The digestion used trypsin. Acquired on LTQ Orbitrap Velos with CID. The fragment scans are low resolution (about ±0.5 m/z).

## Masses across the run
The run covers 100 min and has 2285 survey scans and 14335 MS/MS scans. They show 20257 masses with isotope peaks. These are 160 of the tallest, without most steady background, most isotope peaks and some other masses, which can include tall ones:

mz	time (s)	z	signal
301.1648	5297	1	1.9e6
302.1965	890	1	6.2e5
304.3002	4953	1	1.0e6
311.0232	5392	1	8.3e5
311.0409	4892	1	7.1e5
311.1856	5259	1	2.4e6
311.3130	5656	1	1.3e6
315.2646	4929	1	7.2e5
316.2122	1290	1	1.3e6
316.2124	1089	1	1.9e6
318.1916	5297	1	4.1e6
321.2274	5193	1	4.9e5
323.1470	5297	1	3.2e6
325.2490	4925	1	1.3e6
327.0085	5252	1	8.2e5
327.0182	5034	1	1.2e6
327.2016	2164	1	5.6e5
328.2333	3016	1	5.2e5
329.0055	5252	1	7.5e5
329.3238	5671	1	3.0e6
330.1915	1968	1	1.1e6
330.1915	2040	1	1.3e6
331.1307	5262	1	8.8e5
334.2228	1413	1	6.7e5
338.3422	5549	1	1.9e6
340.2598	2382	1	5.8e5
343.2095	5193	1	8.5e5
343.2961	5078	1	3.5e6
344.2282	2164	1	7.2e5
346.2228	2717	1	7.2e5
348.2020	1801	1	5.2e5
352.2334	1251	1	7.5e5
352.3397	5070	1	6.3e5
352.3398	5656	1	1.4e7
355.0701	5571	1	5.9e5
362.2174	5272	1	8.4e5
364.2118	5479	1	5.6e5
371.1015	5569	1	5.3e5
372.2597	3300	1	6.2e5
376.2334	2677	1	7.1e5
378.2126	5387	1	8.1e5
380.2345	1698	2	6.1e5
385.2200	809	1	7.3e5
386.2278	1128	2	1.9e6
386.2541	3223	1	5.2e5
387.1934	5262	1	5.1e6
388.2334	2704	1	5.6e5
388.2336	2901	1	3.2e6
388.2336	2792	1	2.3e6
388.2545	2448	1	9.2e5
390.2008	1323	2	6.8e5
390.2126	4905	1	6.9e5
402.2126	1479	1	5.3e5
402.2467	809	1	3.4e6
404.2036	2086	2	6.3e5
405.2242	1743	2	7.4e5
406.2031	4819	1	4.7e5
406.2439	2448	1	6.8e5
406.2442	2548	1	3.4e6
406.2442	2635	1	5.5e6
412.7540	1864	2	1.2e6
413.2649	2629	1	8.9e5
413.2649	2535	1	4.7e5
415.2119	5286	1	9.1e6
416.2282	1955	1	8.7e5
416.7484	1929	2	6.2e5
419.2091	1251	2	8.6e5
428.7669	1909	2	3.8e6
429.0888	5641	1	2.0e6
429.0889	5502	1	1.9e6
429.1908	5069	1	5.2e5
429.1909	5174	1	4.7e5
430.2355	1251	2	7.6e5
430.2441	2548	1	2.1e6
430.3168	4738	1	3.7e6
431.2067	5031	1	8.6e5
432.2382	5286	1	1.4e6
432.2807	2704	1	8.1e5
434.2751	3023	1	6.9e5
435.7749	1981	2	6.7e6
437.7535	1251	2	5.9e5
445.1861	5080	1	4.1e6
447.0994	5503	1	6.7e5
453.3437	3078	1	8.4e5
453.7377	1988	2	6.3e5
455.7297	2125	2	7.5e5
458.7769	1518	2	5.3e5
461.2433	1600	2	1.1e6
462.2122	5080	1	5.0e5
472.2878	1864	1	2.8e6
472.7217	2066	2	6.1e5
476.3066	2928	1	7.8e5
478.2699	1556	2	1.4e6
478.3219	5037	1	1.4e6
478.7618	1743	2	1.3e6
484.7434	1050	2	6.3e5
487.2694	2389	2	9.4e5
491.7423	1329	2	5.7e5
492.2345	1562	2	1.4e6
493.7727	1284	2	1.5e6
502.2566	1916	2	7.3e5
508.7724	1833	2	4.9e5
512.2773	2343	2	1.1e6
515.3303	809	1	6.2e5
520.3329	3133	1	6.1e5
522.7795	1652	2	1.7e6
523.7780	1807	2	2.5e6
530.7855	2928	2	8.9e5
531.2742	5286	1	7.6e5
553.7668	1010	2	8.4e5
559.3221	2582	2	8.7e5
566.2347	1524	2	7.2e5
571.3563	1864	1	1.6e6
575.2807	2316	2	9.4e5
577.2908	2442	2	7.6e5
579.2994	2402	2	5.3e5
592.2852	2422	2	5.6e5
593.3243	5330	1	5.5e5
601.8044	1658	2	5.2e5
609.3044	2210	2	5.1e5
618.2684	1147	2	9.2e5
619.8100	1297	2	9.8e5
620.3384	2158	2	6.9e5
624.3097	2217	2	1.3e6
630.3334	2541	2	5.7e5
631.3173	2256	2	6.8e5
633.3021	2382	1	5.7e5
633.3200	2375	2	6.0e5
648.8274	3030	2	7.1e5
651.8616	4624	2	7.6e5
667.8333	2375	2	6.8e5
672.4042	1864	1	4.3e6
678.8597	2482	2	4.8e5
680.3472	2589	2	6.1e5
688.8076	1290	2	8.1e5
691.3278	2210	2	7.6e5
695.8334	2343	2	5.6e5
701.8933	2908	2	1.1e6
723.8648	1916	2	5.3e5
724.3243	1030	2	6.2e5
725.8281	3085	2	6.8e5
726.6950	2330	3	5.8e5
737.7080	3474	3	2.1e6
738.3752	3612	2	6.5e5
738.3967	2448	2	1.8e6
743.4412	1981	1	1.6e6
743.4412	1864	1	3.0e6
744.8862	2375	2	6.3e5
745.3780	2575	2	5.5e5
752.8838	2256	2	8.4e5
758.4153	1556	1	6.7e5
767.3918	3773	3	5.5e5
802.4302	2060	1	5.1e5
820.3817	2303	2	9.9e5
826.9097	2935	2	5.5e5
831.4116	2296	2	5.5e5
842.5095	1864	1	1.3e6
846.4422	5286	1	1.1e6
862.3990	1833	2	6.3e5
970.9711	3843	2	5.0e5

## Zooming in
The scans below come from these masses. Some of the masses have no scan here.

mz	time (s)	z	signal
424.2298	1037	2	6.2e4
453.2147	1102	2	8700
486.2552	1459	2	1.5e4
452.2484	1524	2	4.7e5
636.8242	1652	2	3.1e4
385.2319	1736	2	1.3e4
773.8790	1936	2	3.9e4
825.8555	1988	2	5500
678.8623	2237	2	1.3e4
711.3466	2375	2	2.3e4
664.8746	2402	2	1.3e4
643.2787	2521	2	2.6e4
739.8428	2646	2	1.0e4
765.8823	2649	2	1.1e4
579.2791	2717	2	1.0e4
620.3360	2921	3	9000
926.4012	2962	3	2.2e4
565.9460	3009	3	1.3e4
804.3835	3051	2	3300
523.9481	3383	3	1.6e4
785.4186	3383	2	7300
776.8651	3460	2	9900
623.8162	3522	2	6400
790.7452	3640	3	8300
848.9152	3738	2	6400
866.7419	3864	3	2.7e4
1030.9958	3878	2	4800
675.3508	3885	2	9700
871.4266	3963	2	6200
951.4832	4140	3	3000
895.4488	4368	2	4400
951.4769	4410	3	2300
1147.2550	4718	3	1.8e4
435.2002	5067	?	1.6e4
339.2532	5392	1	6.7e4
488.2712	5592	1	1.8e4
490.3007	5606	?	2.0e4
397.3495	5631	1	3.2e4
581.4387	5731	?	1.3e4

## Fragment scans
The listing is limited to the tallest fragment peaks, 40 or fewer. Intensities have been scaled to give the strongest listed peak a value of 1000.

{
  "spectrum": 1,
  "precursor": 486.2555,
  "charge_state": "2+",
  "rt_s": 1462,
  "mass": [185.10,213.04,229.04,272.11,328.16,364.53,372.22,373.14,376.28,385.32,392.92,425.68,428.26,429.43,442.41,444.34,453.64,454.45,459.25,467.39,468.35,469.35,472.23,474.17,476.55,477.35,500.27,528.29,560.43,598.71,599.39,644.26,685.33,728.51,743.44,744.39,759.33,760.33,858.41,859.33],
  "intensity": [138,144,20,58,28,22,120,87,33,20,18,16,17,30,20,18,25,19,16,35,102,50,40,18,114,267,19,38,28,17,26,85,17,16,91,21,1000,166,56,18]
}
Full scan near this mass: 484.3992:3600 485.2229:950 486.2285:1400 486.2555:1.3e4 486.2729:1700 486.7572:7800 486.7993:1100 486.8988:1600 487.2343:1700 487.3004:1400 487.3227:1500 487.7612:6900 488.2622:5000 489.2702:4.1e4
Possible sequences:
#1 IVDGDVPEK [0.99]
Assigned peaks:
a2 185.10
b2 213.04
b3 328.16
y3 373.14
b4 385.32
precursor-H2O^2 477.35
b6 599.39
y6 644.26
y7 759.33
y7 iso1 760.33
y8 858.41
y8 iso1 859.33

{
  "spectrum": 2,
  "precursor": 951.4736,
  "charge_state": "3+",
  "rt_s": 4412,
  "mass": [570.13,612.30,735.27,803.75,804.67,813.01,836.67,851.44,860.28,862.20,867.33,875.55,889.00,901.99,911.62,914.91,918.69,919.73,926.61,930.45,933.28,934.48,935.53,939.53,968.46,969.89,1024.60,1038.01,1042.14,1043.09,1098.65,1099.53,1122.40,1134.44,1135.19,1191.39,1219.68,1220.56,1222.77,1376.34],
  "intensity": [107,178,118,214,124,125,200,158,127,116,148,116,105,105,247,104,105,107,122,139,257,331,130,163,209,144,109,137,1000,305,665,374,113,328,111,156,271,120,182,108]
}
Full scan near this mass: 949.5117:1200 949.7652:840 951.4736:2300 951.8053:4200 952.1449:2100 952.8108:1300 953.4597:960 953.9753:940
Possible sequences:
#1 LDDAGNALFNTNN(deam)GIVTAGLQIEHPEK [0.55]
#2 LDDAGNALFNTN(deam)NGIVTAGLQIEHPEK [0.15]
#3 LDDAGNALFN(deam)TNNGIVTAGLQIEHPEK [0.05]
Too few site-determining ions to place the modification firmly.
Assigned peaks for the first candidate:
y6-NH3 735.27
y25^3 875.55
b18^2 901.99
y17^2 911.62
b19^2 930.45
y18^2 968.46
y19^2 1042.14
y20^2 1098.65
y21^2 1134.44
y22^2 1191.39
y23^2 1219.68
y11 1222.77

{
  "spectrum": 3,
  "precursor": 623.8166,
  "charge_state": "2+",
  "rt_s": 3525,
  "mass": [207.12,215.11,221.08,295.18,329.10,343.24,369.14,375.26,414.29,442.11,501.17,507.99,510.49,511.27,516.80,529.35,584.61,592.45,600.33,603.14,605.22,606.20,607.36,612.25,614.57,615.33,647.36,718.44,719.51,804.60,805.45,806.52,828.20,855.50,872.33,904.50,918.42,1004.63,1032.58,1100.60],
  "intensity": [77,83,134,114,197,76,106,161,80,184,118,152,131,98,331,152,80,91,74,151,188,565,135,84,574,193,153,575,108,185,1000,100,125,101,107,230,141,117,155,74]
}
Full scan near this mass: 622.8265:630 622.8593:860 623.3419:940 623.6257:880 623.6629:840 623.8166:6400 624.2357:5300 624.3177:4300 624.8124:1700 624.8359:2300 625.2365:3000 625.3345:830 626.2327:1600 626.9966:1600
Possible sequences:
#1 DVNLSDDISLR [0.95]
Assigned peaks:
b2 215.11
b3 329.10
y3 375.26
a4 414.29
b4 442.11
y9-H2O^2 507.99
y9^2 516.80
b5 529.35
y5 603.14
precursor-H2O^2 614.57
y6 718.44
y6 iso1 719.51
y7 805.45
y7 iso1 806.52
b8-NH3 855.50
b8 872.33
y8 918.42
y9 1032.58

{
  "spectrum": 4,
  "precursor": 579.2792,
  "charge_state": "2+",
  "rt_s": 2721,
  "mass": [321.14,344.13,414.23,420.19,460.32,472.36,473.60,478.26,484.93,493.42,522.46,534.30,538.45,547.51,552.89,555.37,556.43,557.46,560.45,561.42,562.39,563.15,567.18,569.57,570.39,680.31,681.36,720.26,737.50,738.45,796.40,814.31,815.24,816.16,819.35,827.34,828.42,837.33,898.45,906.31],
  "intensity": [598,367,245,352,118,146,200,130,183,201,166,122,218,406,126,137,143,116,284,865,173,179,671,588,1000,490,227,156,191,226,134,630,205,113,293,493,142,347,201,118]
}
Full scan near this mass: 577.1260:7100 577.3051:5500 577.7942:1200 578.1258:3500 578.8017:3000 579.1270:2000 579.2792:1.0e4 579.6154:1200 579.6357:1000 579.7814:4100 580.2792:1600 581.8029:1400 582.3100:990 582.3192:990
Possible sequences:
#1 N(deam)GSAM(ox)LFVSSK [0.98]
Assigned peaks:
y3 321.14
y7^2 414.23
y4 420.19
y9^2 493.42
y5 567.18
precursor-H2O^2 570.39
y6 680.31
y6 iso1 681.36
b7-H2O 720.26
b8-H2O 819.35
y7 827.34
y7 iso1 828.42
b8 837.33
y8 898.45
b9-H2O 906.31

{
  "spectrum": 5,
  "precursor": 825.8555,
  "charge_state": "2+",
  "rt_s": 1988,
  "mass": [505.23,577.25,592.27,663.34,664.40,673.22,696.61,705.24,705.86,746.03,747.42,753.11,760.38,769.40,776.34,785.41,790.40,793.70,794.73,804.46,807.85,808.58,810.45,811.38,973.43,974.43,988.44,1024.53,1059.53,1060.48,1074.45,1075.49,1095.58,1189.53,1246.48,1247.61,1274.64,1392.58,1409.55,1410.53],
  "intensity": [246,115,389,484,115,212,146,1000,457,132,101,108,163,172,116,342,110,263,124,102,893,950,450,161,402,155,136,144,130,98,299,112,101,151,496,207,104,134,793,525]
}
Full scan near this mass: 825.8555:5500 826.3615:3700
Possible sequences:
#1 LQYGDTYM(ox)ASQSDR [0.99]
Assigned peaks:
y4 505.23
b5 577.25
y5 592.27
y6 663.34
y6 iso1 664.40
y12^2 705.24
y13-H2O^2 760.38
y13^2 769.40
y7 810.45
y7 iso1 811.38
y8 973.43
y8 iso1 974.43
b8 988.44
b9 1059.53
b9 iso1 1060.48
y9 1074.45
y9 iso1 1075.49
y10 1189.53
y11 1246.48
y11 iso1 1247.61
b11 1274.64
y12-NH3 1392.58
y12 1409.55
y12 iso1 1410.53

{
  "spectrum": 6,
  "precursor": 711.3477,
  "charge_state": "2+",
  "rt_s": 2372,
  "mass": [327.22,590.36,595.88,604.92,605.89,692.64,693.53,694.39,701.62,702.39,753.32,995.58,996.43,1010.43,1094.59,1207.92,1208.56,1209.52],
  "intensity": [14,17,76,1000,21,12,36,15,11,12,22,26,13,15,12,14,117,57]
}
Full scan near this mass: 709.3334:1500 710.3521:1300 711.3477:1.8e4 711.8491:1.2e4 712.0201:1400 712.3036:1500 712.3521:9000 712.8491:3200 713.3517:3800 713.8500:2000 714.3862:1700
Possible sequences:
#1 NVPTGTVDEFSGAK [0.60]
Assigned peaks:
y12-H2O^2 595.88
y12^2 604.92
y7 753.32
y12 1208.56
y12 iso1 1209.52

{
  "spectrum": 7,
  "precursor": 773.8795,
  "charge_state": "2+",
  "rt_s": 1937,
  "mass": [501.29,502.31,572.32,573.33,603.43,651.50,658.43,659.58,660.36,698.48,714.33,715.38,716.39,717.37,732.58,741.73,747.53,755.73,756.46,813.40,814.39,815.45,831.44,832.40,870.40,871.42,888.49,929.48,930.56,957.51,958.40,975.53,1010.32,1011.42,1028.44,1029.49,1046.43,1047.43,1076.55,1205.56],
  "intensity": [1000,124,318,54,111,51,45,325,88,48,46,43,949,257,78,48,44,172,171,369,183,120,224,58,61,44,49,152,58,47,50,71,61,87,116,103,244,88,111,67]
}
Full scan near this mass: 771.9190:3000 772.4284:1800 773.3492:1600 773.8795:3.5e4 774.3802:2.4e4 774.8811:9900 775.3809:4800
Possible sequences:
#1 EVLEM(ox)NVGSAPQTR [0.99]
Assigned peaks:
y4 501.29
y4 iso1 502.31
y5 572.32
y5 iso1 573.33
y11^2 603.43
y12^2 or y6 659.58
y7-H2O 698.48
b6-H2O 714.33
y7 716.39
y7 iso1 717.37
b7-H2O 813.40
y8 815.45
b7 831.44
b7 iso1 832.40
b8-H2O 870.40
b8 888.49
y9 929.48
y9 iso1 930.56
b9-H2O 957.51
b9-NH3 958.40
b9 975.53
b10-H2O 1028.44
b10 1046.43
b10 iso1 1047.43
y10 1076.55
y11 1205.56

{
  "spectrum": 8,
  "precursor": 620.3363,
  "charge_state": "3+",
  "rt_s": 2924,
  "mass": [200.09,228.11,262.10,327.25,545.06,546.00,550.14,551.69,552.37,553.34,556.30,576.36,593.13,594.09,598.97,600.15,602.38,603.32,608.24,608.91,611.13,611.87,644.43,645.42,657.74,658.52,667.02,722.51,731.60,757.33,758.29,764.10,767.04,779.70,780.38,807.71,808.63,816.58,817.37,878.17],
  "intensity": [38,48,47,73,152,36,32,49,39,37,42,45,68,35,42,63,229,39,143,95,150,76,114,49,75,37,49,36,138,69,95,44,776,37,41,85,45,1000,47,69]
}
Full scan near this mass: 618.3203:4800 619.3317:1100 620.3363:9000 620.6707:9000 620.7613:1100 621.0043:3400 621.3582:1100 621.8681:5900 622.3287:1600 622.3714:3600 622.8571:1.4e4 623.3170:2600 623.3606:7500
Possible sequences:
#1 NLVAEM(ox)KDGQLVIVDAK [0.99]
Assigned peaks:
b2 228.11
b3 327.25
y5 or y15^3 545.06
b10^2 551.69
b11^2 608.24
y6 644.43
y6 iso1 645.42
y12^2 667.02
y13^2 731.60
y7 757.33
y14-H2O^2 or y14-NH3^2 758.29
b14^2 764.10
y14^2 767.04
y15-H2O^2 807.71
y15^2 816.58

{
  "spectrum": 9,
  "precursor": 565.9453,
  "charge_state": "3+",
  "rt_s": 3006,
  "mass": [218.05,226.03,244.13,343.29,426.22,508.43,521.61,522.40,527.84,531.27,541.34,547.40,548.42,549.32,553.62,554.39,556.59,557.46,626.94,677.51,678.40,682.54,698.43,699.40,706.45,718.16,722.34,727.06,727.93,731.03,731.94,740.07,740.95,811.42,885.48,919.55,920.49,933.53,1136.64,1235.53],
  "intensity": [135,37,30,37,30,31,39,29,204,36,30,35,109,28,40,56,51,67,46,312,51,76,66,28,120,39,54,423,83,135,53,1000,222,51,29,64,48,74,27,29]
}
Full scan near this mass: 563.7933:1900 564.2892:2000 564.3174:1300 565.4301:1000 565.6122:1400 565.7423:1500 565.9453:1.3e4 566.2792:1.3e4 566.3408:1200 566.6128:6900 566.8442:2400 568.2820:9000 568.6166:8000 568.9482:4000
Possible sequences:
#1 DKVTDYYLDHLDAK [0.99]
Assigned peaks:
y2 218.05
b2-H2O 226.03
b2 244.13
b3 343.29
b4-H2O 426.22
y13^3 527.84
a5 531.27
b5-H2O 541.34
b9-H2O^2 548.42
b9^2 557.46
y10^2 626.94
y11^2 677.51
b11^2 682.54
y6 698.43
y6 iso1 699.40
b6 722.34
y12^2 727.06
b12-H2O^2 731.03
b12^2 740.07
y7 811.42
b7 885.48
y10-NH3 1235.53

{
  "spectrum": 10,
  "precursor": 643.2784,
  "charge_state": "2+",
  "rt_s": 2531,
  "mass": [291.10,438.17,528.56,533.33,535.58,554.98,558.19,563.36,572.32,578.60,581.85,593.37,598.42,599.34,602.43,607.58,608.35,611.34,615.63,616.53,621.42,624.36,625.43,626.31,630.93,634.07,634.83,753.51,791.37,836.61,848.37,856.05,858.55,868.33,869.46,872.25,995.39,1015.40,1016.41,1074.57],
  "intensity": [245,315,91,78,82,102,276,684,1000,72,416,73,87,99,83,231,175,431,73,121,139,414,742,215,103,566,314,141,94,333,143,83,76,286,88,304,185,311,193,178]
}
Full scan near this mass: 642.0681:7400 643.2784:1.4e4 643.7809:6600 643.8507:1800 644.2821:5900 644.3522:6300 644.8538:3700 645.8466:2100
Possible sequences:
#1 AAQM(ox)DEWFSGK [0.99]
Assigned peaks:
y3 291.10
y4 438.17
b5 533.33
y9^2 572.32
y5 624.36
precursor-H2O^2 634.07
y6 753.51
b7 848.37
y7 868.33
y7 iso1 869.46
b8 995.39
y8 1015.40
y8 iso1 1016.41

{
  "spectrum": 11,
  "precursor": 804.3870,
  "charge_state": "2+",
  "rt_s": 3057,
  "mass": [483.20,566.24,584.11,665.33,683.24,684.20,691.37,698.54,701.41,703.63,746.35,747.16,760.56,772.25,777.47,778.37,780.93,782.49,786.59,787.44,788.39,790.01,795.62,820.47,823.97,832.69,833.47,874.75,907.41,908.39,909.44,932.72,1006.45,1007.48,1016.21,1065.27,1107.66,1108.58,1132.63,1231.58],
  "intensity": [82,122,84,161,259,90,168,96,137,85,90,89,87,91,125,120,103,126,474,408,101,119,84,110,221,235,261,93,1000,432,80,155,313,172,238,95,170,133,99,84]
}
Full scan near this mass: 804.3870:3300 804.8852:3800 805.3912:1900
Possible sequences:
#1 EN(deam)QQTVSENFAALR [0.65]
Assigned peaks:
b4-H2O 483.20
b6-H2O 683.24
y6 691.37
b6 701.41
precursor-H2O^2 795.62
y7 820.47
y8 907.41
y8 iso1 908.39
y9 1006.45
y9 iso1 1007.48
y10 1107.66
y10 iso1 1108.58
b11-H2O 1231.58

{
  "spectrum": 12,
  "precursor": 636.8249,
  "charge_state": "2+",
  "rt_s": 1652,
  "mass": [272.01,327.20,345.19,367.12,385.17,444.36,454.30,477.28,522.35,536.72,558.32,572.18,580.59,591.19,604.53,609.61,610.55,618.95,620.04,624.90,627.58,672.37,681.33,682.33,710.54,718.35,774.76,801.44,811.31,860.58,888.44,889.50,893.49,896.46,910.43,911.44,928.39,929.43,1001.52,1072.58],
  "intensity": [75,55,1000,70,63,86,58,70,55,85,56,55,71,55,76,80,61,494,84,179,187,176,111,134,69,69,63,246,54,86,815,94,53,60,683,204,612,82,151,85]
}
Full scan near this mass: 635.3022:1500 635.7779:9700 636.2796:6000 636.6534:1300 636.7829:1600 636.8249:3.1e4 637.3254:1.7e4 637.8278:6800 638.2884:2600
Possible sequences:
#1 EAALSENNVPTK [0.99]
Assigned peaks:
b3 272.01
y3-H2O 327.20
y3 345.19
b4-H2O 367.12
b4 385.17
y4 444.36
b5-H2O 454.30
y10^2 536.72
y5 558.32
precursor-H2O^2 627.58
y6 672.37
y7 801.44
b8-H2O 811.31
y8 888.44
y8 iso1 889.50
b9-H2O 910.43
b9 928.39
b9 iso1 929.43
y9 1001.52
y10 1072.58

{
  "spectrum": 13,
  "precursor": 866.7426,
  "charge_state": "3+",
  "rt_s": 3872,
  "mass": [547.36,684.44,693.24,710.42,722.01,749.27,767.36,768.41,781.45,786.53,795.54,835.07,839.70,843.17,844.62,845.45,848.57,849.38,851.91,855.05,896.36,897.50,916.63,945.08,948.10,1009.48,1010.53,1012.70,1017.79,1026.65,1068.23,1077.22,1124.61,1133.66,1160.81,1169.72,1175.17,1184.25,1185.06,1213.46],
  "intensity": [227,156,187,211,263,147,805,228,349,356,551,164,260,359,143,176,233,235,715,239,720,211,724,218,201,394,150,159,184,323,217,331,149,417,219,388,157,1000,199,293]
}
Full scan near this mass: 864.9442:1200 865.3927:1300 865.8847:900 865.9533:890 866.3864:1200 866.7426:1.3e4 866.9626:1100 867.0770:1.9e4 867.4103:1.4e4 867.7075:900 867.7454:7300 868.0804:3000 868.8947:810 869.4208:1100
Possible sequences:
#1 M(ox)IDSQLSEHQAEGFLEGYTLTGR [0.99]
Assigned peaks:
y5 547.36
b12-H2O^2 684.44
b12^2 or y6-NH3 693.24
y6 710.42
b13^2 722.01
y7-H2O 749.27
y7 767.36
y7 iso1 768.41
b14-H2O^2 786.53
b14^2 795.54
b15^2 851.91
y8 896.36
y8 iso1 897.50
b16^2 916.63
b17^2 945.08
y17^2 948.10
y9 1009.48
y9 iso1 1010.53
b18^2 1026.65
b19^2 1077.22
b20-H2O^2 1124.61
b20^2 1133.66
y21^2 1169.72
b21-H2O^2 1175.17
b21^2 1184.25
y11 1213.46

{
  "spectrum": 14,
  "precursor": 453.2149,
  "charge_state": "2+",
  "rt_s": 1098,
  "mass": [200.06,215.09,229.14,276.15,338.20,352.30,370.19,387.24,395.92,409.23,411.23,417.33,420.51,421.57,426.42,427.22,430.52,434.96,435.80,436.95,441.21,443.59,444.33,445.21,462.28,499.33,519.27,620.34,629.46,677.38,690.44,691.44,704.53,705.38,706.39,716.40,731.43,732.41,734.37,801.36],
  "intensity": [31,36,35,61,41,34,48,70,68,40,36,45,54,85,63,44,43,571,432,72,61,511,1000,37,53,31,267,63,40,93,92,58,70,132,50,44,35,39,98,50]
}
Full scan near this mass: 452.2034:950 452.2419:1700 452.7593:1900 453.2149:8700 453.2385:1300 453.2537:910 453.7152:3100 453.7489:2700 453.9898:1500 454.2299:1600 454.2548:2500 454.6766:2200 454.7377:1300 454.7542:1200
Possible sequences:
#1 NGGGTGWTR [0.99]
Assigned peaks:
b3 229.14
y2 276.15
b5-NH3 370.19
b5 387.24
precursor-H2O^2 444.33
y3 462.28
y4 519.27
y5 620.34
y6 677.38
y7-H2O 716.40
b8 731.43
y7 734.37

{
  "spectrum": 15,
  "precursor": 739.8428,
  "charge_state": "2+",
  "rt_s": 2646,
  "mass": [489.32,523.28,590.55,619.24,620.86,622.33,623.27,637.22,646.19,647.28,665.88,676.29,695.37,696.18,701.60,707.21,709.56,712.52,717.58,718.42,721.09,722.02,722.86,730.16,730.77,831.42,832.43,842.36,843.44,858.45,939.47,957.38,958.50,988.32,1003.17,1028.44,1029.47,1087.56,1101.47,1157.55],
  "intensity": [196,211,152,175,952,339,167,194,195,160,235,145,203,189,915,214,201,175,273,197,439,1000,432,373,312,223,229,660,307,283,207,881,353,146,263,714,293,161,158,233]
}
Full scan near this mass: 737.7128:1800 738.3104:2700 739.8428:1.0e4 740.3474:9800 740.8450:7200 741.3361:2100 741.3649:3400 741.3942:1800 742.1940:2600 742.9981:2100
Possible sequences:
#1 YGTEADGYVNYVK [0.99]
Assigned peaks:
y4 523.28
b6-H2O 619.24
y5 622.33
y5 iso1 623.27
b6 637.22
b7-H2O 676.29
precursor-H2O^2 730.77
y7 842.36
y7 iso1 843.44
y8 957.38
y8 iso1 958.50
y9 1028.44
y9 iso1 1029.47
y10 1157.55

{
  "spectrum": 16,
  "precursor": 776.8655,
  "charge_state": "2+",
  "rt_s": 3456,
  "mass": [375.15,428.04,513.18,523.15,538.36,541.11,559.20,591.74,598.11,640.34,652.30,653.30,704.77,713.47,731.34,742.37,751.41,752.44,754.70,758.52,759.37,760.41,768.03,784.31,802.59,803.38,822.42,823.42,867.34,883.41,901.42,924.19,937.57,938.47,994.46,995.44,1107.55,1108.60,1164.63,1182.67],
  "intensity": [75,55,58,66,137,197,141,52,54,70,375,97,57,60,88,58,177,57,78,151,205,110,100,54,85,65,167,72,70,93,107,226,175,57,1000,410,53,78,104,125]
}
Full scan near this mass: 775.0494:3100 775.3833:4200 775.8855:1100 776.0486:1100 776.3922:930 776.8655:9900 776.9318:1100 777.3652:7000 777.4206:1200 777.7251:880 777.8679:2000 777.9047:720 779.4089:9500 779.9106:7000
Possible sequences:
#1 GSEDGIGDAVNYISR [0.99]
Assigned peaks:
y3 375.15
b5-H2O 428.04
y4 538.36
b6-H2O 541.11
b6 559.20
b7-H2O 598.11
y12^2 640.34
y5 652.30
y5 iso1 653.30
y13^2 704.77
b8 731.34
y6 751.41
y6 iso1 752.44
precursor-H2O^2 768.03
b9-H2O 784.31
y7 822.42
y7 iso1 823.42
b10-H2O 883.41
b10 901.42
y8 937.57
y8 iso1 938.47
y9 994.46
y9 iso1 995.44
y10 1107.55
y11 1164.63

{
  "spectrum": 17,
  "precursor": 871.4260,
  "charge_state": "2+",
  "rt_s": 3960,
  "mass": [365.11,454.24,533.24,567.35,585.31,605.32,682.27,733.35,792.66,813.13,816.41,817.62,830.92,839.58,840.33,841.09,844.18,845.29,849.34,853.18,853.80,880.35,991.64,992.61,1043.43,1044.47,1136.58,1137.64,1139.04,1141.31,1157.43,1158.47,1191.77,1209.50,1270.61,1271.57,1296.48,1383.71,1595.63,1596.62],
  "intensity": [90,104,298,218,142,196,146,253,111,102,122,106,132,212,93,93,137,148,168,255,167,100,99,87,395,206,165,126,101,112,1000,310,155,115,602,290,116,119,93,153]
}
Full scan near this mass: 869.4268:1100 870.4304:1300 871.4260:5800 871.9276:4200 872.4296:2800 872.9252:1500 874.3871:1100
Possible sequences:
#1 GTEALLNYM(ox)EASWLK [0.99]
Assigned peaks:
b5-H2O 454.24
y4 533.24
b6-H2O 567.35
b6 585.31
b7-NH3 682.27
y6 733.35
y13^2 792.66
b8-NH3 845.29
y7 880.35
y8 1043.43
y8 iso1 1044.47
y9 1157.43
y9 iso1 1158.47
b11 1209.50
y10 1270.61
y10 iso1 1271.57
b12 1296.48
y11 1383.71
b14 1595.63

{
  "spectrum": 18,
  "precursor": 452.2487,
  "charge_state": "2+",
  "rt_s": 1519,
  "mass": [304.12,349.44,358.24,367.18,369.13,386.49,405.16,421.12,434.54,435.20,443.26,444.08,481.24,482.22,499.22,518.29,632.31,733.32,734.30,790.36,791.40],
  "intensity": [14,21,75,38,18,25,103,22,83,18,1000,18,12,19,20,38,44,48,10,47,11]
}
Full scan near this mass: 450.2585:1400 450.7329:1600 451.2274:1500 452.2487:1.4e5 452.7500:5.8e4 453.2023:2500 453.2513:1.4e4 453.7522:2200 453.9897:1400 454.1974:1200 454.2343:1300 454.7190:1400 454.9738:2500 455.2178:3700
Possible sequences:
#1 LGTNLTER [0.99]
Assigned peaks:
y2 304.12
y6^2 367.18
y3 405.16
precursor-H2O^2 443.26
b5-H2O 481.24
b5 499.22
y4 518.29
y5 632.31
y6 733.32
y6 iso1 734.30
y7 790.36
y7 iso1 791.40

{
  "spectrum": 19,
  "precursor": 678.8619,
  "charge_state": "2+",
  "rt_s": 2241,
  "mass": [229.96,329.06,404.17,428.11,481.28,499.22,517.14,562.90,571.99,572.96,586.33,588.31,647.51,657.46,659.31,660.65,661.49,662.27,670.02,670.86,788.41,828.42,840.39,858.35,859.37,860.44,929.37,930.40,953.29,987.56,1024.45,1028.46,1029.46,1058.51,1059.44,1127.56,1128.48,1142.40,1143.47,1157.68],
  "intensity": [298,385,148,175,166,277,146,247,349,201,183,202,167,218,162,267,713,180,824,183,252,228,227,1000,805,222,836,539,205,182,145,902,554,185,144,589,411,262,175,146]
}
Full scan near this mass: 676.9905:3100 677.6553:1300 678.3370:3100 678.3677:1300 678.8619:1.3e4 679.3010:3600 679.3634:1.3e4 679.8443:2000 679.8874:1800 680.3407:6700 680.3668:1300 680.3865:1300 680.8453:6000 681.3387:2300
Possible sequences:
#1 AQVAQAEAALASAR [0.99]
Assigned peaks:
y4 404.17
b5-NH3 481.28
y5-H2O 499.22
y5 517.14
y6 588.31
y7 659.31
precursor-H2O^2 670.02
y8 788.41
b9 840.39
y10 987.56
b11 1024.45
y11 1058.51
y11 iso1 1059.44
y12 1157.68

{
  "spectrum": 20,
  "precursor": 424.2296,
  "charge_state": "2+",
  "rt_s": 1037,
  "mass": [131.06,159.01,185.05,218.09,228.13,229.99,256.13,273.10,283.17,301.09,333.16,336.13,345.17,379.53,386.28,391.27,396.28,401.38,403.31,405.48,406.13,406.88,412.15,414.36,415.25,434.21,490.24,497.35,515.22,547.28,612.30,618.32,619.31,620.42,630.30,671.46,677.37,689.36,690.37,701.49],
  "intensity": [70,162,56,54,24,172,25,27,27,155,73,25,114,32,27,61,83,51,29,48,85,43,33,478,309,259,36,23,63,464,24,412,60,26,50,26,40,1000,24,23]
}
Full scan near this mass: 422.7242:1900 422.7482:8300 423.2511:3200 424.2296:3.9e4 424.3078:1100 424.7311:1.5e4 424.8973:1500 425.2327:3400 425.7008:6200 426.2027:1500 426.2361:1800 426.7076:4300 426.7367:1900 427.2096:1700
Possible sequences:
#1 SAAALTDAK [0.99]
Assigned peaks:
a2 131.06
b2 159.01
y2 218.09
b3 229.99
a4 273.10
b4-H2O 283.17
b4 301.09
y3 333.16
y7^2 345.17
b5-H2O 396.28
b5 414.36
y4 434.21
b6 515.22
y5 547.28
b7-H2O 612.30
y6 618.32
y6 iso1 619.31
b7 630.30
y7 689.36
y7 iso1 690.37

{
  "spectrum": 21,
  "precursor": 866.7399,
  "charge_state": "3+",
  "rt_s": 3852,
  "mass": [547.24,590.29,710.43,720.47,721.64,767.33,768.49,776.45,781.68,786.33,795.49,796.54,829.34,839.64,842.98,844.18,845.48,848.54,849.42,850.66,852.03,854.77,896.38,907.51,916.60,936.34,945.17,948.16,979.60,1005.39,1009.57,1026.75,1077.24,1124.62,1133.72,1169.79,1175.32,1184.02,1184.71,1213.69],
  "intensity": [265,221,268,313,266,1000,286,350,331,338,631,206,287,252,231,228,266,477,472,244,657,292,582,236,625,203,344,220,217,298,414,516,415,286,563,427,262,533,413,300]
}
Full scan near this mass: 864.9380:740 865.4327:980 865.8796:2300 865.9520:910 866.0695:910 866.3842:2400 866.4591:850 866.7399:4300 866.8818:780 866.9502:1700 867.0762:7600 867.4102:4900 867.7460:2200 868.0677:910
Same precursor as scan 13 and at about the same time. Shared peaks include that scan's y5, y6, y7, y8, y9, y11, y17^2 and y21^2.
Possible sequences:
#1 M(ox)IDSQLSEHQAEGFLEGYTLTGR [0.99]
Assigned peaks:
y5 547.24
y6 710.43
y7 767.33
y7 iso1 768.49
b14^2 795.49
b15-H2O^2 842.98
b15^2 852.03
y8 896.38
b16-H2O^2 907.51
b16^2 916.60
b17^2 945.17
y17^2 948.16
y9 1009.57
b18^2 1026.75
b19^2 1077.24
b20-H2O^2 1124.62
b20^2 1133.72
y21^2 1169.79
b21-H2O^2 1175.32
b21^2 1184.02
y11 1213.69

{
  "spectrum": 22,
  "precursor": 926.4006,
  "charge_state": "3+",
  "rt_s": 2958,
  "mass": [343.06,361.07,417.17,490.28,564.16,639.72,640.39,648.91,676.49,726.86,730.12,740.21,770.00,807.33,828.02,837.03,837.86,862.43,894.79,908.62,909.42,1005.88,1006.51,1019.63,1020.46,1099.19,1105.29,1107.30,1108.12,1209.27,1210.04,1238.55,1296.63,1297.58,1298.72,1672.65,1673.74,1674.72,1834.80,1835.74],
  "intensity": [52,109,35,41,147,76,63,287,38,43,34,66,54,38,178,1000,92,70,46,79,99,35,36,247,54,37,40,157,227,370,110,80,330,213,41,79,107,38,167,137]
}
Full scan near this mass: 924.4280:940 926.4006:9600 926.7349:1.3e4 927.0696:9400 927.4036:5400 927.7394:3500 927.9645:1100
Possible sequences: no peptide assigned

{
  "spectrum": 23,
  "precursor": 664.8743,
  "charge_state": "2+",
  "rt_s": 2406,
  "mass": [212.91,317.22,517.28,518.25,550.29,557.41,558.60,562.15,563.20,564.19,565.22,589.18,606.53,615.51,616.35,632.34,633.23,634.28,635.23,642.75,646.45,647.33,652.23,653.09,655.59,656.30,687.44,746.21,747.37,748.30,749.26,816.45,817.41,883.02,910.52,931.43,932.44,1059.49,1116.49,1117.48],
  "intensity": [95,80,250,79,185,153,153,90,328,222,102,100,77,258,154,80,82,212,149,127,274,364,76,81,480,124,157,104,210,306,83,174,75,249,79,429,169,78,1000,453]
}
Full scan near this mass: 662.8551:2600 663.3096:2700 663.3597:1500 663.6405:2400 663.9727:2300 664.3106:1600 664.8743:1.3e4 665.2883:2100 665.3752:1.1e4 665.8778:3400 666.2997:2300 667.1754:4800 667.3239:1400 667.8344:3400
Possible sequences:
#1 VIGQDEAVTVVAK [0.99]
Assigned peaks:
y3 317.22
y5 517.28
y5 iso1 518.25
y12-H2O^2 606.53
y12^2 615.51
y6 616.35
precursor-H2O^2 655.59
y7 687.44
y8 816.45
y8 iso1 817.41
y9 931.43
y9 iso1 932.44
y10 1059.49
y11 1116.49
y11 iso1 1117.48

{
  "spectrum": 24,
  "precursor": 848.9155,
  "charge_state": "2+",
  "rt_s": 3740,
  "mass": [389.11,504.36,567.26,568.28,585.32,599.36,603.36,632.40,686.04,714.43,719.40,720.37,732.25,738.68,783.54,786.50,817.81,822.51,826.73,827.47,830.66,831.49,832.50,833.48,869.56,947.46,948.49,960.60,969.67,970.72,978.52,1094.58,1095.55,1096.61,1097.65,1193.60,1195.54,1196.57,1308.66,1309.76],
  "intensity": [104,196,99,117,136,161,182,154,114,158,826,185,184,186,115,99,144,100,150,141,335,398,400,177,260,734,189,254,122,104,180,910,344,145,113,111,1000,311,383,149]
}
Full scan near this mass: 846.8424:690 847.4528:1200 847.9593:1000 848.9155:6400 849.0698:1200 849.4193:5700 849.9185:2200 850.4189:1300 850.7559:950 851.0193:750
Possible sequences:
#1 TTGELTFDISQDEIK [0.99]
Assigned peaks:
b4 389.11
y4 504.36
b6-H2O 585.32
b6 603.36
y5 632.40
y6 719.40
y6 iso1 720.37
y7 832.50
y7 iso1 833.48
y8 947.46
y8 iso1 948.49
b9-H2O 960.60
b9 978.52
y9 1094.58
y9 iso1 1095.55
b11 1193.60
y10 1195.54
y10 iso1 1196.57
y11 or b12 1308.66

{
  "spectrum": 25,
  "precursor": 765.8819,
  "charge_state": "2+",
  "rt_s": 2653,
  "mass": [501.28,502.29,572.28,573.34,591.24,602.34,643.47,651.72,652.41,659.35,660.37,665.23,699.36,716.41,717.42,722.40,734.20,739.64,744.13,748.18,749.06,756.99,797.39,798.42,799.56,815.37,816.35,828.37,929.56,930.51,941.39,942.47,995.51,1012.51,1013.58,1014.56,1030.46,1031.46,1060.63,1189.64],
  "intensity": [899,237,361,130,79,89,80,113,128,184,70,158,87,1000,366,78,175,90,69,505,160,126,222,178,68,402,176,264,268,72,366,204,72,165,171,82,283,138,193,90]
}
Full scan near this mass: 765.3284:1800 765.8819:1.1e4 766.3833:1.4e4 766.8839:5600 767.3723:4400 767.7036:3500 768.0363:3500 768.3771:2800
Against scan 7, this peptide measures about 16.00 Da lighter. Shared peaks include that scan's y4, y5, y7 and y9. Moved by the same mass: that scan's b10 to 1030.46, y10 to 1060.63, y11 to 1189.64.
Possible sequences:
#1 EVLEMNVGSAPQTR [0.99]
Assigned peaks:
y4 501.28
y4 iso1 502.29
y5 572.28
y5 iso1 573.34
b5 602.34
y6 659.35
y6 iso1 660.37
b6-NH3 or y7-NH3 699.36
y7 716.41
y7 iso1 717.42
precursor-H2O^2 756.99
b7-H2O or y8-H2O 797.39
y8 or b7 815.37
y9 929.56
y9 iso1 930.51
b9-H2O 941.39
b10-H2O 1012.51
b10 1030.46
b10 iso1 1031.46
y10 1060.63
y11 1189.64

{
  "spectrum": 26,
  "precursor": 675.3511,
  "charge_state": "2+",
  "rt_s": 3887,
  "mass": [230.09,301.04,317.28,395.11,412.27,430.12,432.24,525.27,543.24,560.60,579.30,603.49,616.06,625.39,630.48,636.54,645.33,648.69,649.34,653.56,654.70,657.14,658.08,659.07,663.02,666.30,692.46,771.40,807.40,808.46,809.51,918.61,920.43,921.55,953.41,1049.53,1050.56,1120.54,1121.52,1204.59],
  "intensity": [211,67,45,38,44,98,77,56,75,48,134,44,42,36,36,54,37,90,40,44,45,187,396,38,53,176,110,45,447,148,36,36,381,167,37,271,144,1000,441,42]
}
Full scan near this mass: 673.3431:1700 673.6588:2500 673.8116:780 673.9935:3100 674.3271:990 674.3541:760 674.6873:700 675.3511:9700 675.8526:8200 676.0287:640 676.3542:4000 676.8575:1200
Possible sequences:
#1 TQAEIDLFDGIK [0.99]
Assigned peaks:
b2 230.09
b3 301.04
y3 317.28
b4-H2O 412.27
b4 430.12
y4 432.24
b5 543.24
y5 579.30
b6 658.08
b6 iso1 659.07
precursor-H2O^2 666.30
y6 692.46
b7 771.40
y7 807.40
y7 iso1 808.46
b8 918.61
y8 920.43
y8 iso1 921.55
y9 1049.53
y9 iso1 1050.56
y10 1120.54
y10 iso1 1121.52

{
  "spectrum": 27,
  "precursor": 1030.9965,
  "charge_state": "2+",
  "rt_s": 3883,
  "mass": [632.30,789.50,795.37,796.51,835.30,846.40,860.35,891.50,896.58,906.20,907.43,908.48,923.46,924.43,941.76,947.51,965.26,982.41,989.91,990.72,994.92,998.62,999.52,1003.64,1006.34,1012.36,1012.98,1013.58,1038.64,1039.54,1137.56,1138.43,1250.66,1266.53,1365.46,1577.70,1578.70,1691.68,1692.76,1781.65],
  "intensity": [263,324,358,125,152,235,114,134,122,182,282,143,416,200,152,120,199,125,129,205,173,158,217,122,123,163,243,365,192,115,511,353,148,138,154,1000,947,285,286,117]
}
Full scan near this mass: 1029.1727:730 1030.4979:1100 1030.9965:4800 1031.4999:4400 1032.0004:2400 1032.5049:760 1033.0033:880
Possible sequences:
#1 GNVVNPDDIVDQYGADTLR [0.99]
Assigned peaks:
y6 632.30
y14^2 789.50
y7 795.37
y7 iso1 796.51
y15^2 846.40
b9-NH3 907.43
b9-NH3 iso1 908.48
y8 923.46
b9 924.43
y9 1038.64
y9 iso1 1039.54
y10 1137.56
y11 1250.66
b12 1266.53
y14 1577.70
y14 iso1 1578.70
y15 1691.68
y15 iso1 1692.76

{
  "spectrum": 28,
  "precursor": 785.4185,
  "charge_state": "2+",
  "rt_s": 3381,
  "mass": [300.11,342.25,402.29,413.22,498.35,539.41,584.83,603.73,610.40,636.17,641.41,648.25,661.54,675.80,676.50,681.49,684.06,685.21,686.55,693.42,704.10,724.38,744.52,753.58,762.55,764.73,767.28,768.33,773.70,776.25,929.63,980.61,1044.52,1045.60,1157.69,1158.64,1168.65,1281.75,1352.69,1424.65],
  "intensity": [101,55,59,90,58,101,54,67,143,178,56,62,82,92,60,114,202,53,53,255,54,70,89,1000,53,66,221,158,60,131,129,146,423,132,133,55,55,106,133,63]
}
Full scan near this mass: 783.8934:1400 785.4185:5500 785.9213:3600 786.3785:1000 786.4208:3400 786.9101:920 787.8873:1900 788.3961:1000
Possible sequences:
#1 AIDLIDM(ox)TAAHLAAK [0.99]
Assigned peaks:
b3 300.11
y4 402.29
b4 413.22
a5 498.35
y5 539.41
b11^2 584.83
y6 610.40
y12^2 636.17
b6 641.41
y7 681.49
y13^2 693.42
precursor-H2O^2 776.25
y9 929.63
y10 1044.52
y10 iso1 1045.60
y11 1157.69
y11 iso1 1158.64
b11 1168.65
b12 1281.75
b13 1352.69

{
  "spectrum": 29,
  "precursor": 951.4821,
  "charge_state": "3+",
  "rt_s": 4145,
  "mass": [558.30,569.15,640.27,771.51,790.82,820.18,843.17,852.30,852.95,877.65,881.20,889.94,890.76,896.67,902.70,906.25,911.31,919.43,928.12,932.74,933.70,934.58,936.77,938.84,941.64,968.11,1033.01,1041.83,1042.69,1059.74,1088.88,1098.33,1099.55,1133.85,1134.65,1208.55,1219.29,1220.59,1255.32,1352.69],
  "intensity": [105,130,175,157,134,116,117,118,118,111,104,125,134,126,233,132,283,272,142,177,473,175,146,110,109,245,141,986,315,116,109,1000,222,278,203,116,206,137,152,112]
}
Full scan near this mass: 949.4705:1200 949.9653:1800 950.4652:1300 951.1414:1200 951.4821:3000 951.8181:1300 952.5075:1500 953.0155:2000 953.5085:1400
Possible sequences:
#1 LDDAGNALFNTNNGIVTAGLQIEHPEK selected as M+1 [0.85]
Assigned peaks:
b6-NH3 569.15
y17^2 911.31
y18^2 968.11
y19^2 1041.83
y20^2 1098.33
y21^2 1133.85
y23^2 1219.29

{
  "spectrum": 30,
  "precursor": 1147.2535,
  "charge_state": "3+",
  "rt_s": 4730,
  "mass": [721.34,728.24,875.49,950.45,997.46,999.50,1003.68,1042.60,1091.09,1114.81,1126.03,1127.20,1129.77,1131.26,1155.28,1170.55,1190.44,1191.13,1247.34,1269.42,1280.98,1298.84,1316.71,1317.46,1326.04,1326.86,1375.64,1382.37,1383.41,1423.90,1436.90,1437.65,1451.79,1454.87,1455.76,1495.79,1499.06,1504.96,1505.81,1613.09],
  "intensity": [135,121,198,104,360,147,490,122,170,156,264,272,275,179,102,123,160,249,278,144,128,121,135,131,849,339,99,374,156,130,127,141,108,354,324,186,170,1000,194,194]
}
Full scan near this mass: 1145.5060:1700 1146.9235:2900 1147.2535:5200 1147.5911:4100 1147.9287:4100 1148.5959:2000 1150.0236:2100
Possible sequences:
#1 TNDTPM(ox)IGTLAGANSLLN(deam)ALPEEVIQHTFNLK [0.35]
#2 TNDTPM(ox)IGTLAGAN(deam)SLLNALPEEVIQHTFNLK [0.25]
#3 TNDTPM(ox)IGTLAGANSLLNALPEEVIQHTFN(deam)LK [0.15]
#4 TNDTPM(ox)IGTLAGANSLLNALPEEVIQ(deam)HTFNLK [0.10]
Too few site-determining ions to place the modification firmly.
Assigned peaks for the first candidate:
y28^3 1003.68
y19^2 1091.09
y21^2 1155.28
b12-H2O 1170.55
y22^2 1191.13
y23^2 1247.34
y25^2 1326.04
y12-NH3 1437.65
y12 1454.87
y12 iso1 1455.76
y28^2 1504.96
y30^2 1613.09

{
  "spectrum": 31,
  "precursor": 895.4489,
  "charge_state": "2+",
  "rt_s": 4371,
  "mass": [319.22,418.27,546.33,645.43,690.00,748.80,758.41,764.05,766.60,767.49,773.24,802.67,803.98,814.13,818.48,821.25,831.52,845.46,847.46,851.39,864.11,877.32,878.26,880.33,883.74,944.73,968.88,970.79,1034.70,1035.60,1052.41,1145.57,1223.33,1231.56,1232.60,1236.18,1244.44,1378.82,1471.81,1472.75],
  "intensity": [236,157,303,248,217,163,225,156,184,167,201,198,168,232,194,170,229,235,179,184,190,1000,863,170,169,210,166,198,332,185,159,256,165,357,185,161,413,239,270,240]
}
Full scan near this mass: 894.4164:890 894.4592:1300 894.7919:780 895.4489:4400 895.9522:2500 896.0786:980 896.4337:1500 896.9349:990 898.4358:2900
Possible sequences:
#1 ALVEDEVEM(ox)IVQVN(deam)GK [0.50]
Assigned peaks:
y3 319.22
y4 418.27
y5 546.33
y6 645.43
y7 758.41
y9 1034.70
y9 iso1 1035.60
b10 1145.57
b13 1471.81
b13 iso1 1472.75

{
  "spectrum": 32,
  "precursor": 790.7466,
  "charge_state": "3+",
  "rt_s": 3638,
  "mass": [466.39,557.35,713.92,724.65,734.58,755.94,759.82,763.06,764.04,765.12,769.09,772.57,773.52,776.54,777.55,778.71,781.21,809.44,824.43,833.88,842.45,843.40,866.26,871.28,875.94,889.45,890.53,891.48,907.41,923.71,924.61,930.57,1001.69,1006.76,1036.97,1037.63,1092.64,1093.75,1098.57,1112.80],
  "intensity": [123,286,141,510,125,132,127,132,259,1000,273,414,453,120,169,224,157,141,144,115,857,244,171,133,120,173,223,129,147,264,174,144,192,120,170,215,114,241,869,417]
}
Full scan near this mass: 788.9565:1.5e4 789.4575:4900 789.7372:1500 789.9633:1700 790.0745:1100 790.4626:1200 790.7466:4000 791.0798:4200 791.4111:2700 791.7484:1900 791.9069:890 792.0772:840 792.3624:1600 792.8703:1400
Possible sequences:
#1 ALIAN(deam)GVIAVSEGANM(ox)PSTPEAIK [0.80]
Assigned peaks:
y5 557.35
y14^2 724.65
b16-H2O^2 755.94
b16^2 765.12
y16^2 809.44
b9 or y8-H2O 824.43
y8 842.45
y8 iso1 843.40
y17^2 866.26
b19^2 907.41
b10 923.71
b10 iso1 924.61
y20^2 1001.69
y21^2 1036.97
y22^2 1093.75
b23^2 1112.80

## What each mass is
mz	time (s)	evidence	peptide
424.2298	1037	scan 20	SAAALTDAK
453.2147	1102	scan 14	NGGGTGWTR
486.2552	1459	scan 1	IVDGDVPEK
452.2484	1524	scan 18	LGTNLTER
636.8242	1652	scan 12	EAALSENNVPTK
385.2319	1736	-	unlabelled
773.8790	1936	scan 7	EVLEM(ox)NVGSAPQTR
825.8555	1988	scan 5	LQYGDTYM(ox)ASQSDR
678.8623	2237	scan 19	AQVAQAEAALASAR
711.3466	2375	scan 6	NVPTGTVDEFSGAK (uncertain)
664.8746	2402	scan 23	VIGQDEAVTVVAK
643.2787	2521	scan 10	AAQM(ox)DEWFSGK
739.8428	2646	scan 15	YGTEADGYVNYVK
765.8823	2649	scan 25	EVLEMNVGSAPQTR
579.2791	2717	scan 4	N(deam)GSAM(ox)LFVSSK
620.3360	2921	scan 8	NLVAEM(ox)KDGQLVIVDAK
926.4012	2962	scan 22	unlabelled
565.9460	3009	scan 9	DKVTDYYLDHLDAK
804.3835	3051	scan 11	EN(deam)QQTVSENFAALR (uncertain)
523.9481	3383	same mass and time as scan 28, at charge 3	AIDLIDM(ox)TAAHLAAK
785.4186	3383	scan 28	AIDLIDM(ox)TAAHLAAK
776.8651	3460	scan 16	GSEDGIGDAVNYISR
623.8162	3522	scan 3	DVNLSDDISLR
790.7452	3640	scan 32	ALIAN(deam)GVIAVSEGANM(ox)PSTPEAIK (uncertain)
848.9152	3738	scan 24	TTGELTFDISQDEIK
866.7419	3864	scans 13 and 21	M(ox)IDSQLSEHQAEGFLEGYTLTGR
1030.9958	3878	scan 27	GNVVNPDDIVDQYGADTLR
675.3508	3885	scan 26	TQAEIDLFDGIK
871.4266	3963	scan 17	GTEALLNYM(ox)EASWLK
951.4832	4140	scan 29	LDDAGNALFNTNNGIVTAGLQIEHPEK selected as M+1
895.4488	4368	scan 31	ALVEDEVEM(ox)IVQVN(deam)GK (uncertain)
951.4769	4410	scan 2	LDDAGNALFNTNN(deam)GIVTAGLQIEHPEK (uncertain)
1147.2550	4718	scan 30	TNDTPM(ox)IGTLAGANSLLN(deam)ALPEEVIQHTFNLK (site uncertain)
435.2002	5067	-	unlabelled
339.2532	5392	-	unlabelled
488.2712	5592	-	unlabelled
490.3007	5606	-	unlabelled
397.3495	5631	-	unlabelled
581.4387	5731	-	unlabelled